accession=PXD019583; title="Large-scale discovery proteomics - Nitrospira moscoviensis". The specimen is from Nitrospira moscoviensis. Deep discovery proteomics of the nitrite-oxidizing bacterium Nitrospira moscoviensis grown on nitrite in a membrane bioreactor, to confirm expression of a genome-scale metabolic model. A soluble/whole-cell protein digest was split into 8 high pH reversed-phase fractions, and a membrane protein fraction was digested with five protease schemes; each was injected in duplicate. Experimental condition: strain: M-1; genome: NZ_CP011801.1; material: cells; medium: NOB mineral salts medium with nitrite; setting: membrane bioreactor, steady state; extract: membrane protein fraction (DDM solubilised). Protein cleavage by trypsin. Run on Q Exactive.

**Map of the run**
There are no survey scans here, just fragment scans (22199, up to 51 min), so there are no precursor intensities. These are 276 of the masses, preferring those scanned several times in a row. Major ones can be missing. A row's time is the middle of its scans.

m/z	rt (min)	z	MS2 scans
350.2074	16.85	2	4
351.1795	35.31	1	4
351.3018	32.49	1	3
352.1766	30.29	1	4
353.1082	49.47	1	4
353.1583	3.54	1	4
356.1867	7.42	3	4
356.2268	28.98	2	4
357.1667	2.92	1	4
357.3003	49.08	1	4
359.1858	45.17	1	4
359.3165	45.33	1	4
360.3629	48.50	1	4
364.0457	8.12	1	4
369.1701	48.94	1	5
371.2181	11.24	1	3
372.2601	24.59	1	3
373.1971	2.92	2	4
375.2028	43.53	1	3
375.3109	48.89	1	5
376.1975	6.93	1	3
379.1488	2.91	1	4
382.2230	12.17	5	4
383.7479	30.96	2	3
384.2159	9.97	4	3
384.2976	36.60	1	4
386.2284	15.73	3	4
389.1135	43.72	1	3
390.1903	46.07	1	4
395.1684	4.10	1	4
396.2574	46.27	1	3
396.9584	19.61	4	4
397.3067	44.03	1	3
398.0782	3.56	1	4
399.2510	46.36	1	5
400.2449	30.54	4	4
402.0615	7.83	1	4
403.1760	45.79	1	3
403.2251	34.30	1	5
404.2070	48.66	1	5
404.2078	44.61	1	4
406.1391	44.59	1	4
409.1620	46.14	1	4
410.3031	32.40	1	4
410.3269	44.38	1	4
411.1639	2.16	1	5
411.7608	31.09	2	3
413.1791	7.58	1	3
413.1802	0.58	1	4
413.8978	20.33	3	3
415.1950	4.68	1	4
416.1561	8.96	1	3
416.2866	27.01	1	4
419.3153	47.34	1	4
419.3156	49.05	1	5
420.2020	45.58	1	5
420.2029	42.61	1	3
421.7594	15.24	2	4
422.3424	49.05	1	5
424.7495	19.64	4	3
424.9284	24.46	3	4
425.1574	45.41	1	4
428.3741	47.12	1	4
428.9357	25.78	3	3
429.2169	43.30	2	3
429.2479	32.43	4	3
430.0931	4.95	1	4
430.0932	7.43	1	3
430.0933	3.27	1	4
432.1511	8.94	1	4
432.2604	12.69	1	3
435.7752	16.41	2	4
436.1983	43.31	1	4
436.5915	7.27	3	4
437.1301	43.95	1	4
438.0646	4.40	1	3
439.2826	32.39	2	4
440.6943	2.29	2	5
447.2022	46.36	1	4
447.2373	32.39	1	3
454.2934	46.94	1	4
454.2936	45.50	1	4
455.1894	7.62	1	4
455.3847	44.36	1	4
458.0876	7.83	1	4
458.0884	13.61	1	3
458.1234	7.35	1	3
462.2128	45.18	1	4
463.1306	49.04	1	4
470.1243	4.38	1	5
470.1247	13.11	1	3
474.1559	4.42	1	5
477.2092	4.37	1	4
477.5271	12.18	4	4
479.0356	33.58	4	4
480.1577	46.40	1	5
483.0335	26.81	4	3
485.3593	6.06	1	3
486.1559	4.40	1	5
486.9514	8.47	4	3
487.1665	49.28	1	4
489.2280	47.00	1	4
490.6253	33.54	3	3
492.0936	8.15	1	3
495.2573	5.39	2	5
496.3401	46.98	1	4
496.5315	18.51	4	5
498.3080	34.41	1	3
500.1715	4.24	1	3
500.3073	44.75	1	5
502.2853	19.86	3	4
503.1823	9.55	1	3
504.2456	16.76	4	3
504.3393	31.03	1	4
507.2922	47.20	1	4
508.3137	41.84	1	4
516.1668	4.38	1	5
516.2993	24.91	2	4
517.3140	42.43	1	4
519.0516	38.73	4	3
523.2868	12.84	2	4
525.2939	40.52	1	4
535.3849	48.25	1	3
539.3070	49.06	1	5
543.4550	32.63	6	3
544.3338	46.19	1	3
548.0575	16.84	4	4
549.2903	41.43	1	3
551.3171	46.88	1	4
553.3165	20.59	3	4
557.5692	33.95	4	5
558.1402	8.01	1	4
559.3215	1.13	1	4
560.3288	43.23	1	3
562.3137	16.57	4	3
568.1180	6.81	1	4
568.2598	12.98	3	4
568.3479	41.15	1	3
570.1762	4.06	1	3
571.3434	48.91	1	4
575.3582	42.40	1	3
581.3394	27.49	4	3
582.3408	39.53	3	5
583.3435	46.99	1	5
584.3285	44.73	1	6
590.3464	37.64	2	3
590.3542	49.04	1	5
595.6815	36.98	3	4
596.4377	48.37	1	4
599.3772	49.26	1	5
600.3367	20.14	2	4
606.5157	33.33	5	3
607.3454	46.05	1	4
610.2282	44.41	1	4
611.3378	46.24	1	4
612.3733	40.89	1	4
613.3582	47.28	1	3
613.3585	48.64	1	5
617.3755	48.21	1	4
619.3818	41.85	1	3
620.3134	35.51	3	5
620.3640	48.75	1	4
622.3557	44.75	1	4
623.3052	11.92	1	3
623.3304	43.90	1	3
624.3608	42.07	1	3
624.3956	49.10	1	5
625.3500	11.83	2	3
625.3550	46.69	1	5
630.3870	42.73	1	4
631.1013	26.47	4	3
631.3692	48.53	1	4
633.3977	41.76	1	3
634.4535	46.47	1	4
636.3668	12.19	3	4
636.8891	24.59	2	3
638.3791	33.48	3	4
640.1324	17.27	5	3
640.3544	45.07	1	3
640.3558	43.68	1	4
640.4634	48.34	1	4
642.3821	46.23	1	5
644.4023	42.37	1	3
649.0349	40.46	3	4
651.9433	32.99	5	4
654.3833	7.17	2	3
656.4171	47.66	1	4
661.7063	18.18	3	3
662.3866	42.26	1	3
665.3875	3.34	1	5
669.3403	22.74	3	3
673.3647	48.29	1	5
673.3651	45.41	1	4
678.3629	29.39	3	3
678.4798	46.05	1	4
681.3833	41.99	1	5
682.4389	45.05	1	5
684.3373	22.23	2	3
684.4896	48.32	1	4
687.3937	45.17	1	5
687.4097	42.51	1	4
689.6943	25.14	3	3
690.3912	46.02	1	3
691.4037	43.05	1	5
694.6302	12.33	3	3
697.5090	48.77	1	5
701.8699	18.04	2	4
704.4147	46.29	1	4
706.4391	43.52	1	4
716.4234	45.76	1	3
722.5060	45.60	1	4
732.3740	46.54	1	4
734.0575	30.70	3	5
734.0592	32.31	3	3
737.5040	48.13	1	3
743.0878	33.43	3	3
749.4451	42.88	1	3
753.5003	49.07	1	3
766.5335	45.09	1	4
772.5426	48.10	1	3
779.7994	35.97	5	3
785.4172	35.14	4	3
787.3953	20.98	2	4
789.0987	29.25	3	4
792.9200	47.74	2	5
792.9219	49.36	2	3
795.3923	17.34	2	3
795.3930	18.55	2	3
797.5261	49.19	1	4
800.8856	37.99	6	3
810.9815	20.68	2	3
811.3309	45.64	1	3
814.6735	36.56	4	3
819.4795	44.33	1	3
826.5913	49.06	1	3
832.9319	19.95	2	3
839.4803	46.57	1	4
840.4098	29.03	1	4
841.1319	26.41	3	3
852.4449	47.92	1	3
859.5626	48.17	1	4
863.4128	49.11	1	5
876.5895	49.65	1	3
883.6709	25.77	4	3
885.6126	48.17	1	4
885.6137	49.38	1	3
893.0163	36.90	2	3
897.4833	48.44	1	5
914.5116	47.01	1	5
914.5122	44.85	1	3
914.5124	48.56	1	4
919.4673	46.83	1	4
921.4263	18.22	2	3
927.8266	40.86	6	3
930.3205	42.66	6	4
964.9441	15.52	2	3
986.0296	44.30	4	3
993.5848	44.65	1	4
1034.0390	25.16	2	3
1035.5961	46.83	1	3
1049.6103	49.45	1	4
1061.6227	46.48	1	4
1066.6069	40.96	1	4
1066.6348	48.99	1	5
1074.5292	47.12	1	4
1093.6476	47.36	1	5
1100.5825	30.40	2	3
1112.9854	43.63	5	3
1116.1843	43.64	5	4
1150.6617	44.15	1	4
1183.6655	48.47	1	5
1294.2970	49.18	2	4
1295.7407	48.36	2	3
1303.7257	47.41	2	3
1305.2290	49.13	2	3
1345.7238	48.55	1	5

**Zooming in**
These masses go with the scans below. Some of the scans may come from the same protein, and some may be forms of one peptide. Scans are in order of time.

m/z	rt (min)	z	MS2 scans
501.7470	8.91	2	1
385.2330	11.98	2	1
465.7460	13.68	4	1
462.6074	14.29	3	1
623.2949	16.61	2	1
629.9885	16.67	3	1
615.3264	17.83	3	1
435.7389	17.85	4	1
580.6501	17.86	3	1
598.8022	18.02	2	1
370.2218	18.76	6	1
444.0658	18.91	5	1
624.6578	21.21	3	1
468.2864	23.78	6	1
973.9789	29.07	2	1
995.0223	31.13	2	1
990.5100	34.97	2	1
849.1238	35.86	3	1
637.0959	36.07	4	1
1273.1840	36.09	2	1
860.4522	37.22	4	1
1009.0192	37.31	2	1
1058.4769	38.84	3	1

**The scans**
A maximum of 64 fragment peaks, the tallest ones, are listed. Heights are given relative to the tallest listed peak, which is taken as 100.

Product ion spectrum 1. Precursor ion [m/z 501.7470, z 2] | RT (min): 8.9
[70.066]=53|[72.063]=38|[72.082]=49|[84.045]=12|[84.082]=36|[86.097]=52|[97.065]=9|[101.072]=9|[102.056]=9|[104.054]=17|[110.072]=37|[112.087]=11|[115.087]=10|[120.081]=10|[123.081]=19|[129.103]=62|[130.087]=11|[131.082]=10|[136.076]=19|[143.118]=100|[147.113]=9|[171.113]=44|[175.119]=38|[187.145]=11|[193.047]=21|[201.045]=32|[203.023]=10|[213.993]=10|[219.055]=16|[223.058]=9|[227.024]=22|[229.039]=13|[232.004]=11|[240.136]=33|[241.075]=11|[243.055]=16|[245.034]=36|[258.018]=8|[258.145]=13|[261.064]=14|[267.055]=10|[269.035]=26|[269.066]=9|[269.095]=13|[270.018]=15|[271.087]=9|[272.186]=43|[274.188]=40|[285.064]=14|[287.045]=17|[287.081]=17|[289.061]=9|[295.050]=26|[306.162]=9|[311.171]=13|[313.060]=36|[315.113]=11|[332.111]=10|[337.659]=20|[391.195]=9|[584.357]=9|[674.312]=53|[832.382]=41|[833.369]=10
Annotated peaks: y1 +R 175.119; y3 +SE 391.195; y6 +PGE 674.312; y6 2+ 337.659; y8 +SA 832.382; b2 +AV 171.113; b3 +S 258.145; b3-H2O 240.136; b4-H2O 311.171; a2 143.118; immonium P 70.066; immonium V 72.082; immonium E-H2O 84.045; immonium E 102.056; immonium R-NH3 112.087
Assignment: AVSAPGESER
Probability correct: 99%
Source protein: ATP-binding protein (NITMOv2_0506, A0A0K2G8N2)

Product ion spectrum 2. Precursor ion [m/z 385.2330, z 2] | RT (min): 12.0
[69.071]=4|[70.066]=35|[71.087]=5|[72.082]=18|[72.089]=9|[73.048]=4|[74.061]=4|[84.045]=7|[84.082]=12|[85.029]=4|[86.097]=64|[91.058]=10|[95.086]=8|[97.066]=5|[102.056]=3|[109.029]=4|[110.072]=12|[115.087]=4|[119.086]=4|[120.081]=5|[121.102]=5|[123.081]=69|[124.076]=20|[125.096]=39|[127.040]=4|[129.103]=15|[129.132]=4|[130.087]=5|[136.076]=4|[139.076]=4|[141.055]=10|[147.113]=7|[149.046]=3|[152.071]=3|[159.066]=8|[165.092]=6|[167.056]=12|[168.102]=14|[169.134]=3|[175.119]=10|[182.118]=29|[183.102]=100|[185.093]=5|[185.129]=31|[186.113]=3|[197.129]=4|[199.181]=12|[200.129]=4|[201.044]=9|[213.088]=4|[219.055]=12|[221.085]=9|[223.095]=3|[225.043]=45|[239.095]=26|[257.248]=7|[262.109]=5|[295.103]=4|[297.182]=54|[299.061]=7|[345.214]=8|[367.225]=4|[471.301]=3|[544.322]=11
Annotated peaks: y1 +R 175.119; b2 +(-17.03)-QT 213.088; a1 84.045; a2 185.093; immonium V 72.082; immonium T 74.061; immonium L/I 86.097
Assignment: (-17.03)-QTVIVAR
Probability correct: 75%
Competing matches: none of these, 25%
Source protein: Putative Uroporphyrinogen III synthase HemD (NITMOv2_4528, A0A0K2GJX4), if the peptide is right

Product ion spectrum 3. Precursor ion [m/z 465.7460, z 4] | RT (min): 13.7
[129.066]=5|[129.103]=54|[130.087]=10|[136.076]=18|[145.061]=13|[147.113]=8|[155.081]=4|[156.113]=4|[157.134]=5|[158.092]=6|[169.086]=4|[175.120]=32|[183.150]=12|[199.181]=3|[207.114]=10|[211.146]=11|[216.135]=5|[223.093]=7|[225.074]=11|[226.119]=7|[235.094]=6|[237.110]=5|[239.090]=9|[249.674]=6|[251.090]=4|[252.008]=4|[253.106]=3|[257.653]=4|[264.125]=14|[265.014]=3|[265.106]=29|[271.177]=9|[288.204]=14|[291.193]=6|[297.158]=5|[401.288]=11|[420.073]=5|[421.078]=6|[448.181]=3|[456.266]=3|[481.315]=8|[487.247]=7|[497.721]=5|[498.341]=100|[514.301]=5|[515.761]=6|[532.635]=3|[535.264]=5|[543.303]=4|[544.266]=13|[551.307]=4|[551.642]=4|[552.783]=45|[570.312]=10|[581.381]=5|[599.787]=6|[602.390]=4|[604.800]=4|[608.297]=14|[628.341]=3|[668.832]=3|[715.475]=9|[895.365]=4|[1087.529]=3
Annotated peaks: y1 +R 175.120; y2 +I 288.204; y3 +L 401.288; y4 +P 498.341; y4 2+ 249.674; b2 +SG 145.061; b6 543.303; b10 2+ 487.247; b11 2+ +G 515.761; b12 +G 1087.529; b12 2+ 544.266; b13 2+ +Q 608.297; y1-NH3 158.092; y2-NH3 271.177; y4-NH3 481.315; y5-CH4SO 581.381; b12-H2O 2+ 535.264; b13-NH3 2+ 599.787
Assignment: SGGGKRPGFEGGQM(+15.99)PLIR
Probability correct: 99%
Source protein: Large ribosomal subunit protein uL15 (rplO, A0A0K2G9M5)

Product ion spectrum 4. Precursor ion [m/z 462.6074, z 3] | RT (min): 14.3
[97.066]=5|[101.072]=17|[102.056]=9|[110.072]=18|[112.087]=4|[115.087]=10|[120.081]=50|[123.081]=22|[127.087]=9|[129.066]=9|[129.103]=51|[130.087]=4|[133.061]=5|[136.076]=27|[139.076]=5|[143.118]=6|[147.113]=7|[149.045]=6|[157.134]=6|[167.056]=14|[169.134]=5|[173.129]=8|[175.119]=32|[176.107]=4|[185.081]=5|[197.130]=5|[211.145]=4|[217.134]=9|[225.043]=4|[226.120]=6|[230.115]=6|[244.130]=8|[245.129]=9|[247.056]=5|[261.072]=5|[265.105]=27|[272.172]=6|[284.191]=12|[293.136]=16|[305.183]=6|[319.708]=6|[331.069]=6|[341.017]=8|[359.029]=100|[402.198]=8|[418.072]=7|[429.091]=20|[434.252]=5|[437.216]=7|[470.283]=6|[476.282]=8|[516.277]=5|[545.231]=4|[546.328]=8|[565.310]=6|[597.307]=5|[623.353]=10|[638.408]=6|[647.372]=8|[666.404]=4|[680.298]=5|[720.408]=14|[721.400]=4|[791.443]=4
Annotated peaks: y1 +R 175.119; y4 +ITS 476.282; y5 +F 623.353; y6 +P 720.408; y7 +A 791.443; b6 666.404; y2-NH3 245.129; a6 638.408; immonium R-NH3 112.087; immonium F 120.081
Assignment: KRNPVAPFITSR
Probability correct: 90%
Source protein: DNA topoisomerase 1 (topA, A0A0K2G8P4)

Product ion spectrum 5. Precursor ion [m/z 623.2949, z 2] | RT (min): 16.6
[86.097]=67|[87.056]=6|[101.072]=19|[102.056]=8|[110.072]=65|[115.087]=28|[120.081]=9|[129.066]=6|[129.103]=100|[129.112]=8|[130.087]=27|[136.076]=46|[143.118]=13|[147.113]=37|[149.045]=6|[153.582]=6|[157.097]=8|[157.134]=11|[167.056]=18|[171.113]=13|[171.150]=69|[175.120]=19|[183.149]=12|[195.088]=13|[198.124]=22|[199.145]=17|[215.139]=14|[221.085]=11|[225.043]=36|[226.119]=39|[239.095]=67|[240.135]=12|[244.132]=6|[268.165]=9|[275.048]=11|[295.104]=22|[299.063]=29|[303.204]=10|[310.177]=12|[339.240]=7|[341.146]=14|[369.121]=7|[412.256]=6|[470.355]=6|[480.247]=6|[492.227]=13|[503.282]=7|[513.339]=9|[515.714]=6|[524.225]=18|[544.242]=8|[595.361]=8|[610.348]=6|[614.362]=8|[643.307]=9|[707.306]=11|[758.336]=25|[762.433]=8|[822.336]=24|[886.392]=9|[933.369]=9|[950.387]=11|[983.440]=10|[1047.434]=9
Annotated peaks: y1 +K 147.113; y2 +Y 310.177; y4 +SM(+15.99) 544.242; y5 +Y 707.306; y6 +D 822.336; y7 +Q 950.387; y8 +P 1047.434; y8 2+ 524.225; b2 +VV 199.145; y1-H2O 129.103; y1-NH3 130.087; y4-CH4SO 480.247; y5-CH4SO 643.307; y6-CH4SO 758.336; y7-CH4SO 886.392; y7-NH3 933.369; y8-CH4SO 983.440; y8-CH4SO 2+ 492.227; y8-NH3 2+ 515.714; a2 171.150; int(PQD) 341.146; immonium Q 101.072; immonium Y 136.076
Assignment: VVPQDYSM(+15.99)YK
Probability correct: 99%
Source protein: Sulfatase-modifying factor enzyme-like domain-containing protein (NITMOv2_3647, A0A0K2GGS3)

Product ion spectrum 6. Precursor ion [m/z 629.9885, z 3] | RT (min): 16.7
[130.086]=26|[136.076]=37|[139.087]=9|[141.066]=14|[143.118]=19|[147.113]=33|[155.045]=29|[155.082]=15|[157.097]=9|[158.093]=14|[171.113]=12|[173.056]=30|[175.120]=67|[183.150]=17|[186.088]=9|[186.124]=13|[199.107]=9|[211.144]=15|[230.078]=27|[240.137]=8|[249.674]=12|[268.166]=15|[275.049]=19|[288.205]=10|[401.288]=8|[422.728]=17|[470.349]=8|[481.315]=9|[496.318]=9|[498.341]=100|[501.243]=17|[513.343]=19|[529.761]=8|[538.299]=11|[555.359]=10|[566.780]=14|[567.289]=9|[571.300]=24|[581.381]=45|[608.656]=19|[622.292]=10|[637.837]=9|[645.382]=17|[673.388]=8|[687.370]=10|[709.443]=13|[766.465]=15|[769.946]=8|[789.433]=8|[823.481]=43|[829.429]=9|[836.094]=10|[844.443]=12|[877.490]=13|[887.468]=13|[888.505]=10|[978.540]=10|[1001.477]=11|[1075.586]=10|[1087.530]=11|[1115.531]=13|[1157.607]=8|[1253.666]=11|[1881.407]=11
Against scan 3, the neutral mass is about 27.99 Da heavier. Shared peaks include scan 3's y1, y2, y3, y4 and y4 2+. Moved by the same mass, divided by the ion's charge: scan 3's b2 to 173.056, b6 to 571.300, b10 2+ to 501.243, b11 2+ to 529.761, b12 to 1115.531.
Annotated peaks: y1 +R 175.120; y2 +I 288.205; y3 +L 401.288; y4 +P 498.341; y4 2+ 249.674; y5 +M(+15.99) 645.382; y8 +GGQ 887.468; b2 +(+27.99)-SG 173.056; b3 +G 230.078; b6 +GKR 571.300; b10 1001.477; b10 2+ 501.243; b11 2+ +G 529.761; b12 +G 1115.531; b13 2+ +Q 622.292; y1-NH3 158.093; y4-NH3 481.315; y5-CH4SO 581.381; y6-CH4SO 709.443; y7-CH4SO 766.465; y8-CH4SO 823.481; y12-CH4SO 1253.666; b2-H2O 155.045; a12 1087.530; p-CH4SO 3+ 608.656
Assignment: (+27.99)-SGGGKRPGFEGGQM(+15.99)PLIR
Probability correct: 90%
Source protein: Large ribosomal subunit protein uL15 (rplO, A0A0K2G9M5)

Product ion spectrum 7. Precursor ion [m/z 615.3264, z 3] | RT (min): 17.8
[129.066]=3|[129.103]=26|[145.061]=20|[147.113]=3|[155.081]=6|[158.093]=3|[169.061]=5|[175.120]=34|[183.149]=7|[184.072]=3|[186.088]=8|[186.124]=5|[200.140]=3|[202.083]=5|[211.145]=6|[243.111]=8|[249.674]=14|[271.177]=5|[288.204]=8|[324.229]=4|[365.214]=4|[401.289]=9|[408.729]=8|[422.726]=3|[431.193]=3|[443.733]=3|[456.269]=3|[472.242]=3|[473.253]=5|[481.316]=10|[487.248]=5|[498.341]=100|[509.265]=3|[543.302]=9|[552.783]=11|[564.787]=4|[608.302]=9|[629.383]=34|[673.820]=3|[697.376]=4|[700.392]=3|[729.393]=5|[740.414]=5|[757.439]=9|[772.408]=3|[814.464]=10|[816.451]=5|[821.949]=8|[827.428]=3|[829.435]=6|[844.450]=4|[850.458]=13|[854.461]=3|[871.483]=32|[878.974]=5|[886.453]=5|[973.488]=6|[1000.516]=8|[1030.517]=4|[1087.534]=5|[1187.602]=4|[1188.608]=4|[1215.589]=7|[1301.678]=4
Against scan 3, the neutral mass is about 16.00 Da lighter. The peaks in common include that scan's b10 2+, b12, b13 2+, y1, y2, y3, y4 and y4 2+.
Annotated peaks: y1 +R 175.120; y2 +I 288.204; y3 +L 401.289; y4 +P 498.341; y4 2+ 249.674; y5 +M 629.383; y6 +Q 757.439; y7 +G 814.464; y8 +G 871.483; y12 1301.678; y13 2+ +R 729.393; y15 2+ +GK 821.949; y16 2+ +G 850.458; y17 2+ +G 878.974; b2 +SG 145.061; b3 +G 202.083; b6 +GKR 543.302; b8 +PG 697.376; b9 +F 844.450; b9 2+ 422.726; b10 +E 973.488; b10 2+ 487.248; b11 +G 1030.517; b12 +G 1087.534; b13 +Q 1215.589; b13 2+ 608.302; b14 2+ +M 673.820; y1-NH3 158.093; y2-NH3 271.177; y4-NH3 481.316; y6-NH3 740.414; y8-NH3 854.461; y11-NH3 1187.602; b3-H2O 184.072; a9 816.451; int(PG) 155.081; int(PL-CO) 183.149; int(GQ) 186.088; int(GK) 186.124; int(PL) 211.145; int(GGQ) 243.111; int(PLI) 324.229; int(PGFE) 431.193; y11-NH3 isotope 1188.608
Assignment: SGGGKRPGFEGGQMPLIR
Probability correct: 99%
Source protein: Large ribosomal subunit protein uL15 (rplO, A0A0K2G9M5)

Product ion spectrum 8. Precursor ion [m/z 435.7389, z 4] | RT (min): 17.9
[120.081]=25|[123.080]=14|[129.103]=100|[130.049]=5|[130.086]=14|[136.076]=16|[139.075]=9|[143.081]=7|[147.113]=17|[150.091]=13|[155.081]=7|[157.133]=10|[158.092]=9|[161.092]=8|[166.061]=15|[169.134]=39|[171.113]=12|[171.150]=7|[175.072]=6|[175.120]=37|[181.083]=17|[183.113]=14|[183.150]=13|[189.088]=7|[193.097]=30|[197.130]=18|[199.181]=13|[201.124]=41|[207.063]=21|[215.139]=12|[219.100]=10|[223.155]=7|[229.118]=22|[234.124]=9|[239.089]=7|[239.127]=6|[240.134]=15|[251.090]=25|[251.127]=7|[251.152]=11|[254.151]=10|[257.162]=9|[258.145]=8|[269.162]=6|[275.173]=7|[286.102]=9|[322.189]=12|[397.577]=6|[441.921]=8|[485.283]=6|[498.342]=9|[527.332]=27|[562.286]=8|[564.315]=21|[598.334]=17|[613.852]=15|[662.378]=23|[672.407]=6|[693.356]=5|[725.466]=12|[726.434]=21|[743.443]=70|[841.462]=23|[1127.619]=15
Annotated peaks: y1 +R 175.120; y2 +F 322.189; y4 +YI 598.334; y5 +K 726.434; y6 +D 841.462; y7 2+ +K 485.283; y9 +GT 1127.619; y9 2+ 564.315; y10 2+ +V 613.852; y11 2+ +P 662.378; y11 3+ 441.921; b2 +ID 229.118; y1-NH3 158.092; a2 201.124; int(VGT-H2O) 240.134; int(PVG) 254.151; int(VGT) 258.145; immonium F 120.081; immonium Y 136.076
Assignment: IDSTPVGTKDKYIFR
Probability correct: 99%
Source protein: DNA topoisomerase 1 (topA, A0A0K2G8P4)

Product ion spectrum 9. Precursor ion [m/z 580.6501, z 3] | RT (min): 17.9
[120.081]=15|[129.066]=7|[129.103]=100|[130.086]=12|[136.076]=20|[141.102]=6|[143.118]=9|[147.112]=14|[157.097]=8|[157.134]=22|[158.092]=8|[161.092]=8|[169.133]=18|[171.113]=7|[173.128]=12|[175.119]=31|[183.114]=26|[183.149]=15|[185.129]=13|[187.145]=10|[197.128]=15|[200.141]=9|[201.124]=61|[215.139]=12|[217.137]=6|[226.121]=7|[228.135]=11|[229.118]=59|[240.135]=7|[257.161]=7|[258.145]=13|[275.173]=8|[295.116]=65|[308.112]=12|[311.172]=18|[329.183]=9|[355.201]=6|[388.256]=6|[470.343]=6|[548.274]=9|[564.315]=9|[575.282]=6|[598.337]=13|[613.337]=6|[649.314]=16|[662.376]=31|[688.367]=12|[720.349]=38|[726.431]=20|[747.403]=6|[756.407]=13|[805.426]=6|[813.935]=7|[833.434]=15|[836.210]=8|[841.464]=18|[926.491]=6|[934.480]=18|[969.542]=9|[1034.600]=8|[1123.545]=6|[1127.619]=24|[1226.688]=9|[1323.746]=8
Same neutral mass as scan 8, in a different charge state and at about the same time. Shared peaks include scan 8's b2, y1, y4, y5, y6, y9, y9 2+ and y11 2+.
Annotated peaks: y1 +R 175.119; y4 +YIF 598.337; y5 +K 726.431; y6 +D 841.464; y7 +K 969.542; y9 +GT 1127.619; y9 2+ 564.315; y10 +V 1226.688; y11 +P 1323.746; y11 2+ 662.376; y13 2+ +ST 756.407; y14 2+ +D 813.935; b2 +ID 229.118; y1-NH3 158.092; y5-NH3 2+ 355.201; y13-H2O 2+ 747.403; y14-NH3 2+ 805.426; a2 201.124; int(VGT-H2O) 240.135; int(VGT) 258.145; immonium F 120.081; immonium Y 136.076
Assignment: IDSTPVGTKDKYIFR
Probability correct: 99%
Source protein: DNA topoisomerase 1 (topA, A0A0K2G8P4)

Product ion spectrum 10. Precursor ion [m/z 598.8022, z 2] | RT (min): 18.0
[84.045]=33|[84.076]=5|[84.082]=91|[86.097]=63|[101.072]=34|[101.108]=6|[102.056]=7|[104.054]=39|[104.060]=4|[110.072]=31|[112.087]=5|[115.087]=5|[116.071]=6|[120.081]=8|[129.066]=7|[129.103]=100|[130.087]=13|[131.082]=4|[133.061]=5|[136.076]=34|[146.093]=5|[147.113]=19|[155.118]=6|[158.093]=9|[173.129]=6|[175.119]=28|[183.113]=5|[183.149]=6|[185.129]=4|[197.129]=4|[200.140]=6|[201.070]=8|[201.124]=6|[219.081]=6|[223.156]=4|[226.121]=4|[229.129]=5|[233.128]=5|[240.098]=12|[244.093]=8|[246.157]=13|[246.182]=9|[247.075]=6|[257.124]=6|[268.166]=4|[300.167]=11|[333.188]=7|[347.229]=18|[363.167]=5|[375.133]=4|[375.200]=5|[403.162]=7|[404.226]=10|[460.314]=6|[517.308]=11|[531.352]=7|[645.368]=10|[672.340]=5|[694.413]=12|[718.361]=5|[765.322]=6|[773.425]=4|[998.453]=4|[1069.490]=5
Annotated peaks: y1 +K 147.113; y2 +V 246.182; y3 +T 347.229; y4 +I 460.314; y5 +A 531.352; y6 +Y 694.413; b2 +MD 247.075; b3 +Q 375.133; y1-H2O 129.103; y1-NH3 130.087; a2 219.081; int(QYA) 363.167; immonium Q-NH3 84.045; immonium K-NH3 84.082; immonium L/I 86.097; immonium Q 101.072; immonium K 101.108; immonium M 104.054; immonium Y 136.076
Assignment: MDQQYAITVK
Probability correct: 99%
Source protein: Uncharacterized protein (NITMOv2_0386, A0A0K2G894)

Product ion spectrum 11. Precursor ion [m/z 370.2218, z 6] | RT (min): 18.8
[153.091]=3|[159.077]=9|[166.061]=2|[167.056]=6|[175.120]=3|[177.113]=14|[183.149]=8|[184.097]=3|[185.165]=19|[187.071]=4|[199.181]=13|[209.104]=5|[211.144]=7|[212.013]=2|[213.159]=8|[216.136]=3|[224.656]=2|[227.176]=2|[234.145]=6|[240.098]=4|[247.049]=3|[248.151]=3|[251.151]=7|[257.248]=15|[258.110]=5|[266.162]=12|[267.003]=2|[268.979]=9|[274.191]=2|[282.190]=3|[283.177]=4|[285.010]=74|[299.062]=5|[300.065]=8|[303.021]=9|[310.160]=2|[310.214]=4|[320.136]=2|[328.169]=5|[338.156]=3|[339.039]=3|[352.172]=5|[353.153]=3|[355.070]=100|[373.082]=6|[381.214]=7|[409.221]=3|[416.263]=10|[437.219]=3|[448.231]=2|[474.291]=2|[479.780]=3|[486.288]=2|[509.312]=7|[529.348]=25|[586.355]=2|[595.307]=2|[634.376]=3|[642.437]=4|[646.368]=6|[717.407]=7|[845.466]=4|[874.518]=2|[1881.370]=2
Annotated peaks: y2 +SK 234.145; y3 +F 381.214; y4 +K 509.312; y5 +H 646.368; y6 +A 717.407; y7 +Q 845.466; y8 2+ +I 479.780; y11 2+ +PLV 634.376; b2 +IL 227.176; y2-H2O 216.136; a2 199.181
Assignment: ILGTGELHKPLVIQAHKFSK
Probability correct: 90%
Source protein: Large ribosomal subunit protein uL15 (rplO, A0A0K2G9M5)

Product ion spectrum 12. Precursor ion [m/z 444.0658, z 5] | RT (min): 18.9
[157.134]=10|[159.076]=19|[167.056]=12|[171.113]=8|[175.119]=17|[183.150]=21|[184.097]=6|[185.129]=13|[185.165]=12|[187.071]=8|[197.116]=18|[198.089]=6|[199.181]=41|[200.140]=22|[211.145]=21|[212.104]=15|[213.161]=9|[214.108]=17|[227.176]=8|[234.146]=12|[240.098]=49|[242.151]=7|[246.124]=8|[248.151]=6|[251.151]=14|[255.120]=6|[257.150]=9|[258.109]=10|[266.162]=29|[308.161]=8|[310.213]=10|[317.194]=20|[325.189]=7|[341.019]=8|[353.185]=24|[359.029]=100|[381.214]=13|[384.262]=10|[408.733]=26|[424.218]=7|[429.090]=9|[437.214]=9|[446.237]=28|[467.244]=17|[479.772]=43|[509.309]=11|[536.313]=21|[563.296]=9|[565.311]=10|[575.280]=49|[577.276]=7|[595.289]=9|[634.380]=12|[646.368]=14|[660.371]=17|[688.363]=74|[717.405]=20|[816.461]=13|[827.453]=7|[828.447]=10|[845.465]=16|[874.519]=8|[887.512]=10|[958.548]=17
The same neutral mass as scan 11, at another charge and at about the same time. The peaks in common include scan 11's b2, y2, y3, y4, y5, y6, y7 and y11 2+.
Annotated peaks: y2 +SK 234.146; y3 +F 381.214; y4 +K 509.309; y5 +H 646.368; y6 +A 717.405; y7 +Q 845.465; y8 +I 958.548; y11 2+ +PLV 634.380; b2 +IL 227.176; y7-H2O 827.453; a2 199.181; int(PLV) 310.213; int(GELH) 437.214
Assignment: ILGTGELHKPLVIQAHKFSK
Probability correct: 90%
Source protein: Large ribosomal subunit protein uL15 (rplO, A0A0K2G9M5)
Further peaks fit a co-eluting peptide: EQLAAKLEEAAR (3+), giving y1 175.119; b2 258.109; y3 317.194; y4 446.237; y5 575.280; y6 688.363; y7 816.461

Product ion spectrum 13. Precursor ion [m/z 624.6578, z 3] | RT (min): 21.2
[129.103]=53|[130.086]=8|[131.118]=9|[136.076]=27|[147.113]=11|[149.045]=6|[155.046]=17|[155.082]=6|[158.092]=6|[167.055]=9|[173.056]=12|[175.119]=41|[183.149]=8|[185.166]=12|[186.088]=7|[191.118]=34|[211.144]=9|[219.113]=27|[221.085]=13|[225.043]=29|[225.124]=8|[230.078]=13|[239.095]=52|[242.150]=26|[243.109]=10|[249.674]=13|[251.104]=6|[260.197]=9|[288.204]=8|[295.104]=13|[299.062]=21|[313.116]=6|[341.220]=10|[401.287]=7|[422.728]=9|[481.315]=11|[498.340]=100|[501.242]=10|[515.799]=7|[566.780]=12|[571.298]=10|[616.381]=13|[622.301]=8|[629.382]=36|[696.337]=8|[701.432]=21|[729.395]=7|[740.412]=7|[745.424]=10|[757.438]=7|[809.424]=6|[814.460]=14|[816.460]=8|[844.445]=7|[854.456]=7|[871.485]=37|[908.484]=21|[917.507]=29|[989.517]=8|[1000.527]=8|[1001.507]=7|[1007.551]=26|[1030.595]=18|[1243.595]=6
Compared with scan 6, the neutral mass is about 15.99 Da lighter. The peaks in common include that scan's b6, b10 2+, b13 2+, y1, y2, y3, y4 and y4 2+. Moved by the same mass: scan 6's y5 to 629.382, y8 to 871.485.
Annotated peaks: y1 +R 175.119; y2 +I 288.204; y3 +L 401.287; y4 +P 498.340; y4 2+ 249.674; y5 +M 629.382; y6 +Q 757.438; y7 +G 814.460; y8 +G 871.485; y9 +E 1000.527; y13 2+ 729.395; b2 +(+27.99)-SG 173.056; b3 +G 230.078; b6 +GKR 571.298; b10 2+ 501.242; b13 +GGQ 1243.595; b13 2+ 622.301; y1-NH3 158.092; y4-NH3 481.315; y6-NH3 740.412; y8-NH3 854.456; b2-H2O 155.046; int(GGQ) 243.109
Assignment: (+27.99)-SGGGKRPGFEGGQMPLIR
Probability correct: 90%
Source protein: Large ribosomal subunit protein uL15 (rplO, A0A0K2G9M5)

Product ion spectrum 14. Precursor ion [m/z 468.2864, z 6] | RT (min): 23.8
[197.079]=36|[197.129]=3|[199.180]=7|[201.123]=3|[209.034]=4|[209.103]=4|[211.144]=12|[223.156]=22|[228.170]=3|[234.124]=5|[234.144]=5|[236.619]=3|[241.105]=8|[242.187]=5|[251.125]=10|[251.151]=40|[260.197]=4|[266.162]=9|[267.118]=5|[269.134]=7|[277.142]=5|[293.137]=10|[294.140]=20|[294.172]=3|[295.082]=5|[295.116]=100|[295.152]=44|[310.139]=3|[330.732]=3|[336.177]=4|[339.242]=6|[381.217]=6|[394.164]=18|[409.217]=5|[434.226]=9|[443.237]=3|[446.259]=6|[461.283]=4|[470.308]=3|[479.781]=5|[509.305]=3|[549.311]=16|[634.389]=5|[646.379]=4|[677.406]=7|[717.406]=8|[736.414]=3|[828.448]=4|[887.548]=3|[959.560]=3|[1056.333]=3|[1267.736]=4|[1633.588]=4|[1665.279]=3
Compared with scan 12, the neutral mass is about 588.38 Da heavier. Recurring here: scan 12's y2, y3, y4, y5, y6 and y11 2+.
Annotated peaks: y2 +SK 234.144; y3 +F 381.217; y4 +K 509.305; y5 +H 646.379; y6 +A 717.406; y8 2+ +IQ 479.781; y11 +PLV 1267.736; y11 2+ 634.389; b2 +HL 251.151; b4 +PI 461.283; b5 3+ +K 197.129; y7-NH3 828.448; a2 223.156; int(PIK) 339.242
Assignment: HLPIKILGTGELHKPLVIQAHKFSK
Probability correct: 90%
Source protein: Large ribosomal subunit protein uL15 (rplO, A0A0K2G9M5)

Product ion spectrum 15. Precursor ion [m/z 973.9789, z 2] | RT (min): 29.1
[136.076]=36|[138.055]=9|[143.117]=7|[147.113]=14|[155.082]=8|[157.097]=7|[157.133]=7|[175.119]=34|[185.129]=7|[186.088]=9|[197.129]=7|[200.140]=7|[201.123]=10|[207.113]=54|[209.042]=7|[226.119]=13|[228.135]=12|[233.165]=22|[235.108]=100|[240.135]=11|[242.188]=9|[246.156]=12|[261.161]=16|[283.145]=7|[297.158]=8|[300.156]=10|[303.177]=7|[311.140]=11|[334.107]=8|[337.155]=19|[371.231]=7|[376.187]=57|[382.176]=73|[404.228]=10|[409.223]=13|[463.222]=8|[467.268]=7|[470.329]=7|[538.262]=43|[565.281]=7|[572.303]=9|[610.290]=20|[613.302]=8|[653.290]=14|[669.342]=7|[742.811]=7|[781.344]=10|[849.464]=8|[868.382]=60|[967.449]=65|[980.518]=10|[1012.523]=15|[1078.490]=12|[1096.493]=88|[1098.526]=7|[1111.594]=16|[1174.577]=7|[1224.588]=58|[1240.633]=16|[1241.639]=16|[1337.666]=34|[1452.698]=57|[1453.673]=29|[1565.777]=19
Annotated peaks: y1 +R 175.119; y2 +A 246.156; y3 +Y 409.223; y4 +E 538.262; y5 +D 653.290; y6 +Q 781.344; y7 +S 868.382; y8 +V 967.449; y9 +E 1096.493; y10 +K 1224.588; y11 +L 1337.666; y11 2+ 669.342; y12 +D 1452.698; y13 +I 1565.777; b2 +AY 235.108; b3 +F 382.176; b5 +ID 610.290; b8 +LKE 980.518; y9-H2O 1078.490; a2 207.113; int(FI-CO) 233.165; int(LK) 242.188; int(FI) 261.161; int(YF-CO) 283.145; int(YF) 311.140; int(LKE) 371.231; int(FID) 376.187; immonium Y 136.076
Assignment: AYFIDLKEVSQDEYAR
Probability correct: 99%
Source protein: Sulfatase-modifying factor enzyme-like domain-containing protein (NITMOv2_3647, A0A0K2GGS3)

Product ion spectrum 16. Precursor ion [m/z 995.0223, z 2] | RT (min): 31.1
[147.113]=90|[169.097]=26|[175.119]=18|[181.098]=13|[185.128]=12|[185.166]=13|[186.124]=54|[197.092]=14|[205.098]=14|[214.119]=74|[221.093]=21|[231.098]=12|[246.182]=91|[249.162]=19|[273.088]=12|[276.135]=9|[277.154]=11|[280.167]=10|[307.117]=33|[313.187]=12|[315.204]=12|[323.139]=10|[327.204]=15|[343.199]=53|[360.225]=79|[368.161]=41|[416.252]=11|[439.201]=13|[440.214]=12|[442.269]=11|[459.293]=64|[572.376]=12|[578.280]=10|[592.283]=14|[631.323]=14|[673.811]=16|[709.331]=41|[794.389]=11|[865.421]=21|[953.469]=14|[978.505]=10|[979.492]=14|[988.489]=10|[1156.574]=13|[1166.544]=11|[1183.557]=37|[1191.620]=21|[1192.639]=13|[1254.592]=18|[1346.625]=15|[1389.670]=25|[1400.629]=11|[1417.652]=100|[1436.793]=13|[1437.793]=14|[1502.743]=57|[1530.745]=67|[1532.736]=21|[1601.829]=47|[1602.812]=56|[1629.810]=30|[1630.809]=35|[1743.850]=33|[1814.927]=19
Annotated peaks: y1 +K 147.113; y2 +V 246.182; y3 +N 360.225; y4 +V 459.293; y5 +I 572.376; y12 1436.793; b2 +YG 221.093; b3 +F 368.161; b4 +A 439.201; b8 953.469; b10 +TE 1183.557; b10 2+ 592.283; b11 +Y 1346.625; b11 2+ 673.811; b12 +A 1417.652; b12 2+ 709.331; b13 +I 1530.745; b14 +V 1629.810; b15 +N 1743.850; y3-NH3 343.199; y4-NH3 442.269; b10-NH3 1166.544; b12-NH3 1400.629; a12 1389.670; a13 1502.743; int(AI) 185.128; int(VN-CO) 186.124; int(GF) 205.098; int(VN) 214.119; int(TE) 231.098; int(GFA) 276.135; int(VNV) 313.187; int(IVN) 327.204; int(PFRTE) 631.323; int(PFRTEY) 794.389; y12 isotope 1437.793; b14 isotope 1630.809
Assignment: YGFANPFRTEYAIVNVK
Probability correct: 99%
Source protein: Large ribosomal subunit protein uL15 (rplO, A0A0K2G9M5)

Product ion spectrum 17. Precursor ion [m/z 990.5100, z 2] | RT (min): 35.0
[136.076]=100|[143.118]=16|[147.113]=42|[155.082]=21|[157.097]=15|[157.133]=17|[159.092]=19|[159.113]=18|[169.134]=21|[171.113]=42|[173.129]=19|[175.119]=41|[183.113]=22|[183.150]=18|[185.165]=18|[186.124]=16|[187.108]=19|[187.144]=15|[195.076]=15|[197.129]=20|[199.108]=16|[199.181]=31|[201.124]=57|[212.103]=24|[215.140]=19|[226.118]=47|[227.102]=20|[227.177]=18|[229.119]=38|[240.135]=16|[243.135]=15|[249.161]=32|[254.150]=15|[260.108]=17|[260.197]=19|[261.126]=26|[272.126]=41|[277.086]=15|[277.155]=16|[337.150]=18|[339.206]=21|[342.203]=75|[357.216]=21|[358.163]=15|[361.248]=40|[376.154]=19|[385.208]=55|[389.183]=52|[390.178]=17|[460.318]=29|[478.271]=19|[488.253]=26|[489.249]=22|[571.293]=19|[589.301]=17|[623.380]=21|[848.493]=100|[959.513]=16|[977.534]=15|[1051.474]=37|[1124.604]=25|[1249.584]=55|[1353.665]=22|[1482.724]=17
Annotated peaks: y1 +K 147.113; y2 +I 260.197; y3 +T 361.248; y4 +V 460.318; y5 +Y 623.380; y7 +PQ 848.493; y8 +E 977.534; y9 +F 1124.604; y11 +ND 1353.665; y12 +E 1482.724; b2 +LG 171.113; b4 +VD 385.208; y8-H2O 959.513; a2 143.118; a4 357.216; int(GVD) 272.126; int(DLE) 358.163; int(PQY) 389.183; int(PQYV) 488.253; int(PQYVT) 589.301; immonium Y 136.076
Assignment: LGVDLENDFEPQYVTIK
Probability correct: 90%
Source protein: DNA topoisomerase 1 (topA, A0A0K2G8P4)

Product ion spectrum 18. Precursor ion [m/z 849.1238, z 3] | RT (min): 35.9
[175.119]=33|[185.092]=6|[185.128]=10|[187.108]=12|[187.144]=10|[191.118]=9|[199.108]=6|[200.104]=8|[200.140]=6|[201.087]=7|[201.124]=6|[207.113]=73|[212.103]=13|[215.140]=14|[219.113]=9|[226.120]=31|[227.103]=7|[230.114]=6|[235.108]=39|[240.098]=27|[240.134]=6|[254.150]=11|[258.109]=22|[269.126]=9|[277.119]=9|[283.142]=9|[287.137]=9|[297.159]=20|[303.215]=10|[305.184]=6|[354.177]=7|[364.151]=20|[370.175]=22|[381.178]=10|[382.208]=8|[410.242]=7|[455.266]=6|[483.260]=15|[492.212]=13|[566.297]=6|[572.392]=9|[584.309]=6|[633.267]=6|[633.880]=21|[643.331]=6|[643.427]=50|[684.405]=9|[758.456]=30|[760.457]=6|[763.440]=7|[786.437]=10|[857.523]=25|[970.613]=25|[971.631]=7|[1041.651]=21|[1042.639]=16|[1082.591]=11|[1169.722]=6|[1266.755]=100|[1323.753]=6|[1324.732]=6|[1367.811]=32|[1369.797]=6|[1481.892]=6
Annotated peaks: y1 +R 175.119; y2 +K 303.215; y5 +GLV 572.392; y6 +A 643.427; y7 +D 758.456; y8 +V 857.523; y9 +L 970.613; y10 +A 1041.651; y11 +Q 1169.722; y12 +P 1266.755; y12 2+ 633.880; y13 +T 1367.811; y13 2+ 684.405; b2 +SF 235.108; b3 +E 364.151; b4 +Q 492.212; y21-H2O 2+ 1082.591; a2 207.113; int(AL) 185.128; int(TI-CO) 187.144; int(TP) 199.108; int(QA) 200.104; int(TGA-H2O) 212.103; int(TI) 215.140; int(PQ) 226.120; int(TGA) 230.114; int(EQ-H2O) 240.098; int(EQ) 258.109; int(FE) 277.119; int(TGAG) 287.137; int(PQA) 297.159; int(PQAL) 410.242
Assignment: SFEQWTGAGTITPQALVDAGLVKR
Probability correct: 99%
Source protein: Large ribosomal subunit protein uL15 (rplO, A0A0K2G9M5)

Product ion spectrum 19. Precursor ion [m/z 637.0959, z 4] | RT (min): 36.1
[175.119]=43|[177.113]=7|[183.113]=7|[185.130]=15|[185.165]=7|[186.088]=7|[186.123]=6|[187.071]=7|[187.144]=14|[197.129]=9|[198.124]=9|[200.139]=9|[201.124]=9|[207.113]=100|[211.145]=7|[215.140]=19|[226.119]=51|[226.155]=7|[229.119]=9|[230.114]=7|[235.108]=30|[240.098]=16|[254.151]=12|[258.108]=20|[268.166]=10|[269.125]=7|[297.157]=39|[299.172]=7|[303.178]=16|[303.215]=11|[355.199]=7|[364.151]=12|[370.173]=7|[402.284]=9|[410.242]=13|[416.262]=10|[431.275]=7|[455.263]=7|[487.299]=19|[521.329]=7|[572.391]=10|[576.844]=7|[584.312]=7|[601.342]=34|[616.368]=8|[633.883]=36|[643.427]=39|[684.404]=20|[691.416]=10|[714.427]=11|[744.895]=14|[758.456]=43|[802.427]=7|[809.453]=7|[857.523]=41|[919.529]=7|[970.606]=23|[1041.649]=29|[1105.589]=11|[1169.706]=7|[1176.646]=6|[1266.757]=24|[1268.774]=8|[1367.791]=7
The same neutral mass as scan 18, at another charge and at about the same time. Recurring here: scan 18's y8, y9, y10, y11, y12, y12 2+, y13 and y13 2+.
Annotated peaks: y1 +R 175.119; y2 +K 303.215; y3 +V 402.284; y5 +GL 572.391; y6 +A 643.427; y7 +D 758.456; y8 +V 857.523; y9 +L 970.606; y10 +A 1041.649; y10 2+ 521.329; y11 +Q 1169.706; y12 +P 1266.757; y12 2+ 633.883; y13 +T 1367.791; y13 2+ 684.404; b2 +SF 235.108; b3 +E 364.151; y11-NH3 2+ 576.844; a2 207.113; int(AL) 185.130; int(GAG) 186.088; int(DA) 187.071; int(TI-CO) 187.144; int(TI-H2O) 197.129; int(PQ-CO) 198.124; int(TI) 215.140; int(PQ) 226.119; int(TGA) 230.114; int(EQ-H2O) 240.098; int(EQ) 258.108; int(PQA) 297.157; int(PQAL) 410.242
Assignment: SFEQWTGAGTITPQALVDAGLVKR
Probability correct: 90%
Source protein: Large ribosomal subunit protein uL15 (rplO, A0A0K2G9M5)

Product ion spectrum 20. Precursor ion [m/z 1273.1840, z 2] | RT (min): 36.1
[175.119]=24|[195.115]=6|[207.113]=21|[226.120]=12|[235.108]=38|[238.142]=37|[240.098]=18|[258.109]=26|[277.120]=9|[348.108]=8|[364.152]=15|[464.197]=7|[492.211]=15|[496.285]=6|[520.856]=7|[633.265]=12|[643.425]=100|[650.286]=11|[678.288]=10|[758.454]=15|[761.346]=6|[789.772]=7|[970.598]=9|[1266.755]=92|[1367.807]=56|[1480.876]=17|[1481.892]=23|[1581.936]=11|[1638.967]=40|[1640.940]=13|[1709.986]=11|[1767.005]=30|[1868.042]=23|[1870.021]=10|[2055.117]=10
Same neutral mass as scan 19, in a different charge state and at about the same time. Recurring here: scan 19's b2, b3, y1, y6, y7, y9, y12 and y13.
Annotated peaks: y1 +R 175.119; y6 643.425; y7 +D 758.454; y9 +LV 970.598; y12 +PQA 1266.755; y13 +T 1367.807; y14 +I 1480.876; y15 +T 1581.936; y16 +G 1638.967; y17 +A 1709.986; y18 +G 1767.005; y19 +T 1868.042; b2 +SF 235.108; b3 +E 364.152; b4 +Q 492.211; b5 +W 678.288; a2 207.113; int(PQ) 226.120; int(EQ-H2O) 240.098; int(EQ) 258.109; int(FE) 277.120; y14 isotope 1481.892
Assignment: SFEQWTGAGTITPQALVDAGLVKR
Probability correct: 99%
Source protein: Large ribosomal subunit protein uL15 (rplO, A0A0K2G9M5)

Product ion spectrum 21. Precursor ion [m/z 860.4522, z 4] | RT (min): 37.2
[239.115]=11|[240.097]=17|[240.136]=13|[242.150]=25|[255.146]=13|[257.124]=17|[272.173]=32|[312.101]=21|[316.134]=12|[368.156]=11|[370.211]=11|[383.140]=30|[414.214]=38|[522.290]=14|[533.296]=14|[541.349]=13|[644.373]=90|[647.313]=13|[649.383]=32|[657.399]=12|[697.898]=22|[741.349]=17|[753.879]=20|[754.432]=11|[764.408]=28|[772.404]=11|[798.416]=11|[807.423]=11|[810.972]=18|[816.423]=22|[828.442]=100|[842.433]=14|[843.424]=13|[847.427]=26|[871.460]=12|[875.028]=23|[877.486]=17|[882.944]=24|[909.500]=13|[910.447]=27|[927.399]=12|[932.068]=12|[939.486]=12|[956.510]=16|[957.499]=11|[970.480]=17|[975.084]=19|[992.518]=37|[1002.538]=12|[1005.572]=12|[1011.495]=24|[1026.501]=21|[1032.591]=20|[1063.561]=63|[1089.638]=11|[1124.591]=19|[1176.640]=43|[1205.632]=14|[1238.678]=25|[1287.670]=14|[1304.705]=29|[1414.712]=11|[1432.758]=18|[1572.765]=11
Annotated peaks: y5 649.383; y6 +D 764.408; y7 +L 877.486; y8 +D 992.518; y9 +A 1063.561; y10 +L 1176.640; y11 +Q 1304.705; y12 +Q 1432.758; b9 956.510; b16 2+ 847.427; b17 2+ +A 882.944; b18 2+ +L 939.486; y11-NH3 1287.670; y13-NH3 2+ 772.404; y14-H2O 2+ 828.442; int(VAA) 242.150; int(LQQ) 370.211
Assignment: VLKESQDVGHAEETVAALQQQLADLDAQFKR with an M+1 precursor
Probability correct: 90%
Source protein: ATP-binding protein (NITMOv2_0506, A0A0K2G8N2)

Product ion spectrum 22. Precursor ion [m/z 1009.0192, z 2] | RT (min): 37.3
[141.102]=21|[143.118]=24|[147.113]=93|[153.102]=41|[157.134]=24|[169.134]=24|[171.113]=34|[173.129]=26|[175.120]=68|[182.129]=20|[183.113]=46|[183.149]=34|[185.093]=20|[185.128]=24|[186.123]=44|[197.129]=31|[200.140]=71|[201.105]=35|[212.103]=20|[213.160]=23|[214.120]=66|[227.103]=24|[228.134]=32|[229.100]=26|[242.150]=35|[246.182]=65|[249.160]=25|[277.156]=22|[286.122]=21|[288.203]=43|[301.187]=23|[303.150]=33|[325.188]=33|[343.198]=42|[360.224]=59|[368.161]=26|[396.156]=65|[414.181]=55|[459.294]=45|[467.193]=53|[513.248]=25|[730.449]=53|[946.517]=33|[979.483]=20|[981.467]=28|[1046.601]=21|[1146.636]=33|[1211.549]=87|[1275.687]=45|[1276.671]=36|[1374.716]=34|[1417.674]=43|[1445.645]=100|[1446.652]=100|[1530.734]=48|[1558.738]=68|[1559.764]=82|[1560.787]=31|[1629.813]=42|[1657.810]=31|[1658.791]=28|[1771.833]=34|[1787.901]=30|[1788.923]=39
Against scan 16, this peptide measures about 27.99 Da heavier. The peaks in common include scan 16's y1, y2, y3 and y4. Moved by the same mass: that scan's b3 to 396.156, b4 to 467.193, b8 to 981.467, b10 to 1211.549, b12 to 1445.645.
Annotated peaks: y1 +K 147.113; y2 +V 246.182; y3 +N 360.224; y4 +V 459.294; b3 +(+27.99)-YGF 396.156; b4 +A 467.193; b8 981.467; b10 +TE 1211.549; b12 +YA 1445.645; b13 +I 1558.738; b14 +V 1657.810; b15 +N 1771.833; y3-NH3 343.198; a3 368.161; a13 1530.734; a14 1629.813; b12 isotope 1446.652
Assignment: (+27.99)-YGFANPFRTEYAIVNVK
Probability correct: 85%
Competing matches: none of these, 15%
Source protein: Large ribosomal subunit protein uL15 (rplO, A0A0K2G9M5)

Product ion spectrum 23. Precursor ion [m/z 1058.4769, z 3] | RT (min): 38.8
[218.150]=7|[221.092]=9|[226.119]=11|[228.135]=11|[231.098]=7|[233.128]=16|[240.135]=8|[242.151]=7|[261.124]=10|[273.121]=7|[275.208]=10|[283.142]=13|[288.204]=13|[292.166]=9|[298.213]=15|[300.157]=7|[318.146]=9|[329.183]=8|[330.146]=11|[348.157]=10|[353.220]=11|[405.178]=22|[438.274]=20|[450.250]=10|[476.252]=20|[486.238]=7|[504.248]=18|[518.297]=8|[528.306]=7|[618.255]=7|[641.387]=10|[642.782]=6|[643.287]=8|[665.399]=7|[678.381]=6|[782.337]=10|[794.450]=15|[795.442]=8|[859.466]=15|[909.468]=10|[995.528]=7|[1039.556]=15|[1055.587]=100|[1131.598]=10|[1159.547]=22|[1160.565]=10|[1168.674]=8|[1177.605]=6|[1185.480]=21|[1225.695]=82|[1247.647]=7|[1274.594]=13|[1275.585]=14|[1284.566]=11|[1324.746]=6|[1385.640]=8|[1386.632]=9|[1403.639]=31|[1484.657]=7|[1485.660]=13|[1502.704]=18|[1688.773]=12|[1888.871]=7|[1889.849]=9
Annotated peaks: y2 +KK 275.208; y3 +Y 438.274; y5 +NI 665.399; y6 +E 794.450; y7 +D 909.468; y10 +DSY 1274.594; y11 +E 1403.639; y12 +V 1502.704; y13 +W 1688.773; y15 +AE 1888.871; b3 +SPY 348.157; b4 +G 405.178; b5 +V 504.248; b7 +YD 782.337; b11 1185.480; b12 +V 1284.566; b14 +AE 1484.657; y11-H2O 1385.640; y12-NH3 1485.660; b3-H2O 330.146; b5-H2O 486.238; a5 476.252; int(TGN) 273.121; int(VAE) 300.157; int(PYG) 318.146; y11-H2O isotope 1386.632
Assignment: SPYGVYDMTGNVAEWVEDSYDENIYKK with an M+1 precursor
Probability correct: 98%
Source protein: Sulfatase-modifying factor enzyme-like domain-containing protein (NITMOv2_3647, A0A0K2GGS3)

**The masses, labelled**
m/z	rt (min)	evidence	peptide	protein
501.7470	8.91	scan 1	AVSAPGESER	ATP-binding protein (A0A0K2G8N2)
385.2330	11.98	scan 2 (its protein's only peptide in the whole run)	(-17.03)-QTVIVAR (uncertain)	Putative Uroporphyrinogen III synthase HemD (A0A0K2GJX4), if the peptide is right (rests on one peptide)
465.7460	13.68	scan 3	SGGGKRPGFEGGQM(+15.99)PLIR	rplO
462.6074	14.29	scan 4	KRNPVAPFITSR	topA
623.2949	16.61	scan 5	VVPQDYSM(+15.99)YK	Sulfatase-modifying factor enzyme-like domain-containing protein (A0A0K2GGS3)
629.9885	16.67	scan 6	(+27.99)-SGGGKRPGFEGGQM(+15.99)PLIR	rplO
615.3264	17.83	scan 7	SGGGKRPGFEGGQMPLIR	rplO
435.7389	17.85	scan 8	IDSTPVGTKDKYIFR	topA
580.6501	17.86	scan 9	IDSTPVGTKDKYIFR	topA
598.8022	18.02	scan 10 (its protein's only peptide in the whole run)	MDQQYAITVK	Uncharacterized protein (A0A0K2G894) (rests on one peptide)
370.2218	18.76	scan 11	ILGTGELHKPLVIQAHKFSK	rplO
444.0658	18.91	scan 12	ILGTGELHKPLVIQAHKFSK	rplO
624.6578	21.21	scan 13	(+27.99)-SGGGKRPGFEGGQMPLIR	rplO
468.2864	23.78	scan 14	HLPIKILGTGELHKPLVIQAHKFSK	rplO
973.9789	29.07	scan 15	AYFIDLKEVSQDEYAR	Sulfatase-modifying factor enzyme-like domain-containing protein (A0A0K2GGS3)
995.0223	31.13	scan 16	YGFANPFRTEYAIVNVK	rplO
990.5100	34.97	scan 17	LGVDLENDFEPQYVTIK	topA
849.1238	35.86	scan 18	SFEQWTGAGTITPQALVDAGLVKR	rplO
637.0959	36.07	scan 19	SFEQWTGAGTITPQALVDAGLVKR	rplO
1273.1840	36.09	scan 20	SFEQWTGAGTITPQALVDAGLVKR	rplO
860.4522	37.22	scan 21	VLKESQDVGHAEETVAALQQQLADLDAQFKR with an M+1 precursor	ATP-binding protein (A0A0K2G8N2)
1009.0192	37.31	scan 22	(+27.99)-YGFANPFRTEYAIVNVK	rplO
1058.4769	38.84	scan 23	SPYGVYDMTGNVAEWVEDSYDENIYKK with an M+1 precursor	Sulfatase-modifying factor enzyme-like domain-containing protein (A0A0K2GGS3)

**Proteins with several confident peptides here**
- Scans 1 and 21: 2 peptides of ATP-binding protein (NITMOv2_0506, A0A0K2G8N2). These scans cover residues 647-656 and 749-779 of its 832 residues.
- Scans 3, 6, 7, 11, 12, 13, 14, 16, 18, 19, 20 and 22: 5 peptides of Large ribosomal subunit protein uL15 (rplO, A0A0K2G9M5). These scans cover residues 42-59, 64-104 and 106-130 of its 149 residues.
- Scans 4, 8, 9 and 17: 3 peptides of DNA topoisomerase 1 (topA, A0A0K2G8P4). These scans cover residues 42-58, 254-265 and 400-414 of its 780 residues.
- Scans 5, 15 and 23: 3 peptides of Sulfatase-modifying factor enzyme-like domain-containing protein (NITMOv2_3647, A0A0K2GGS3). These scans cover residues 53-62, 101-116 and 216-242 of its 304 residues.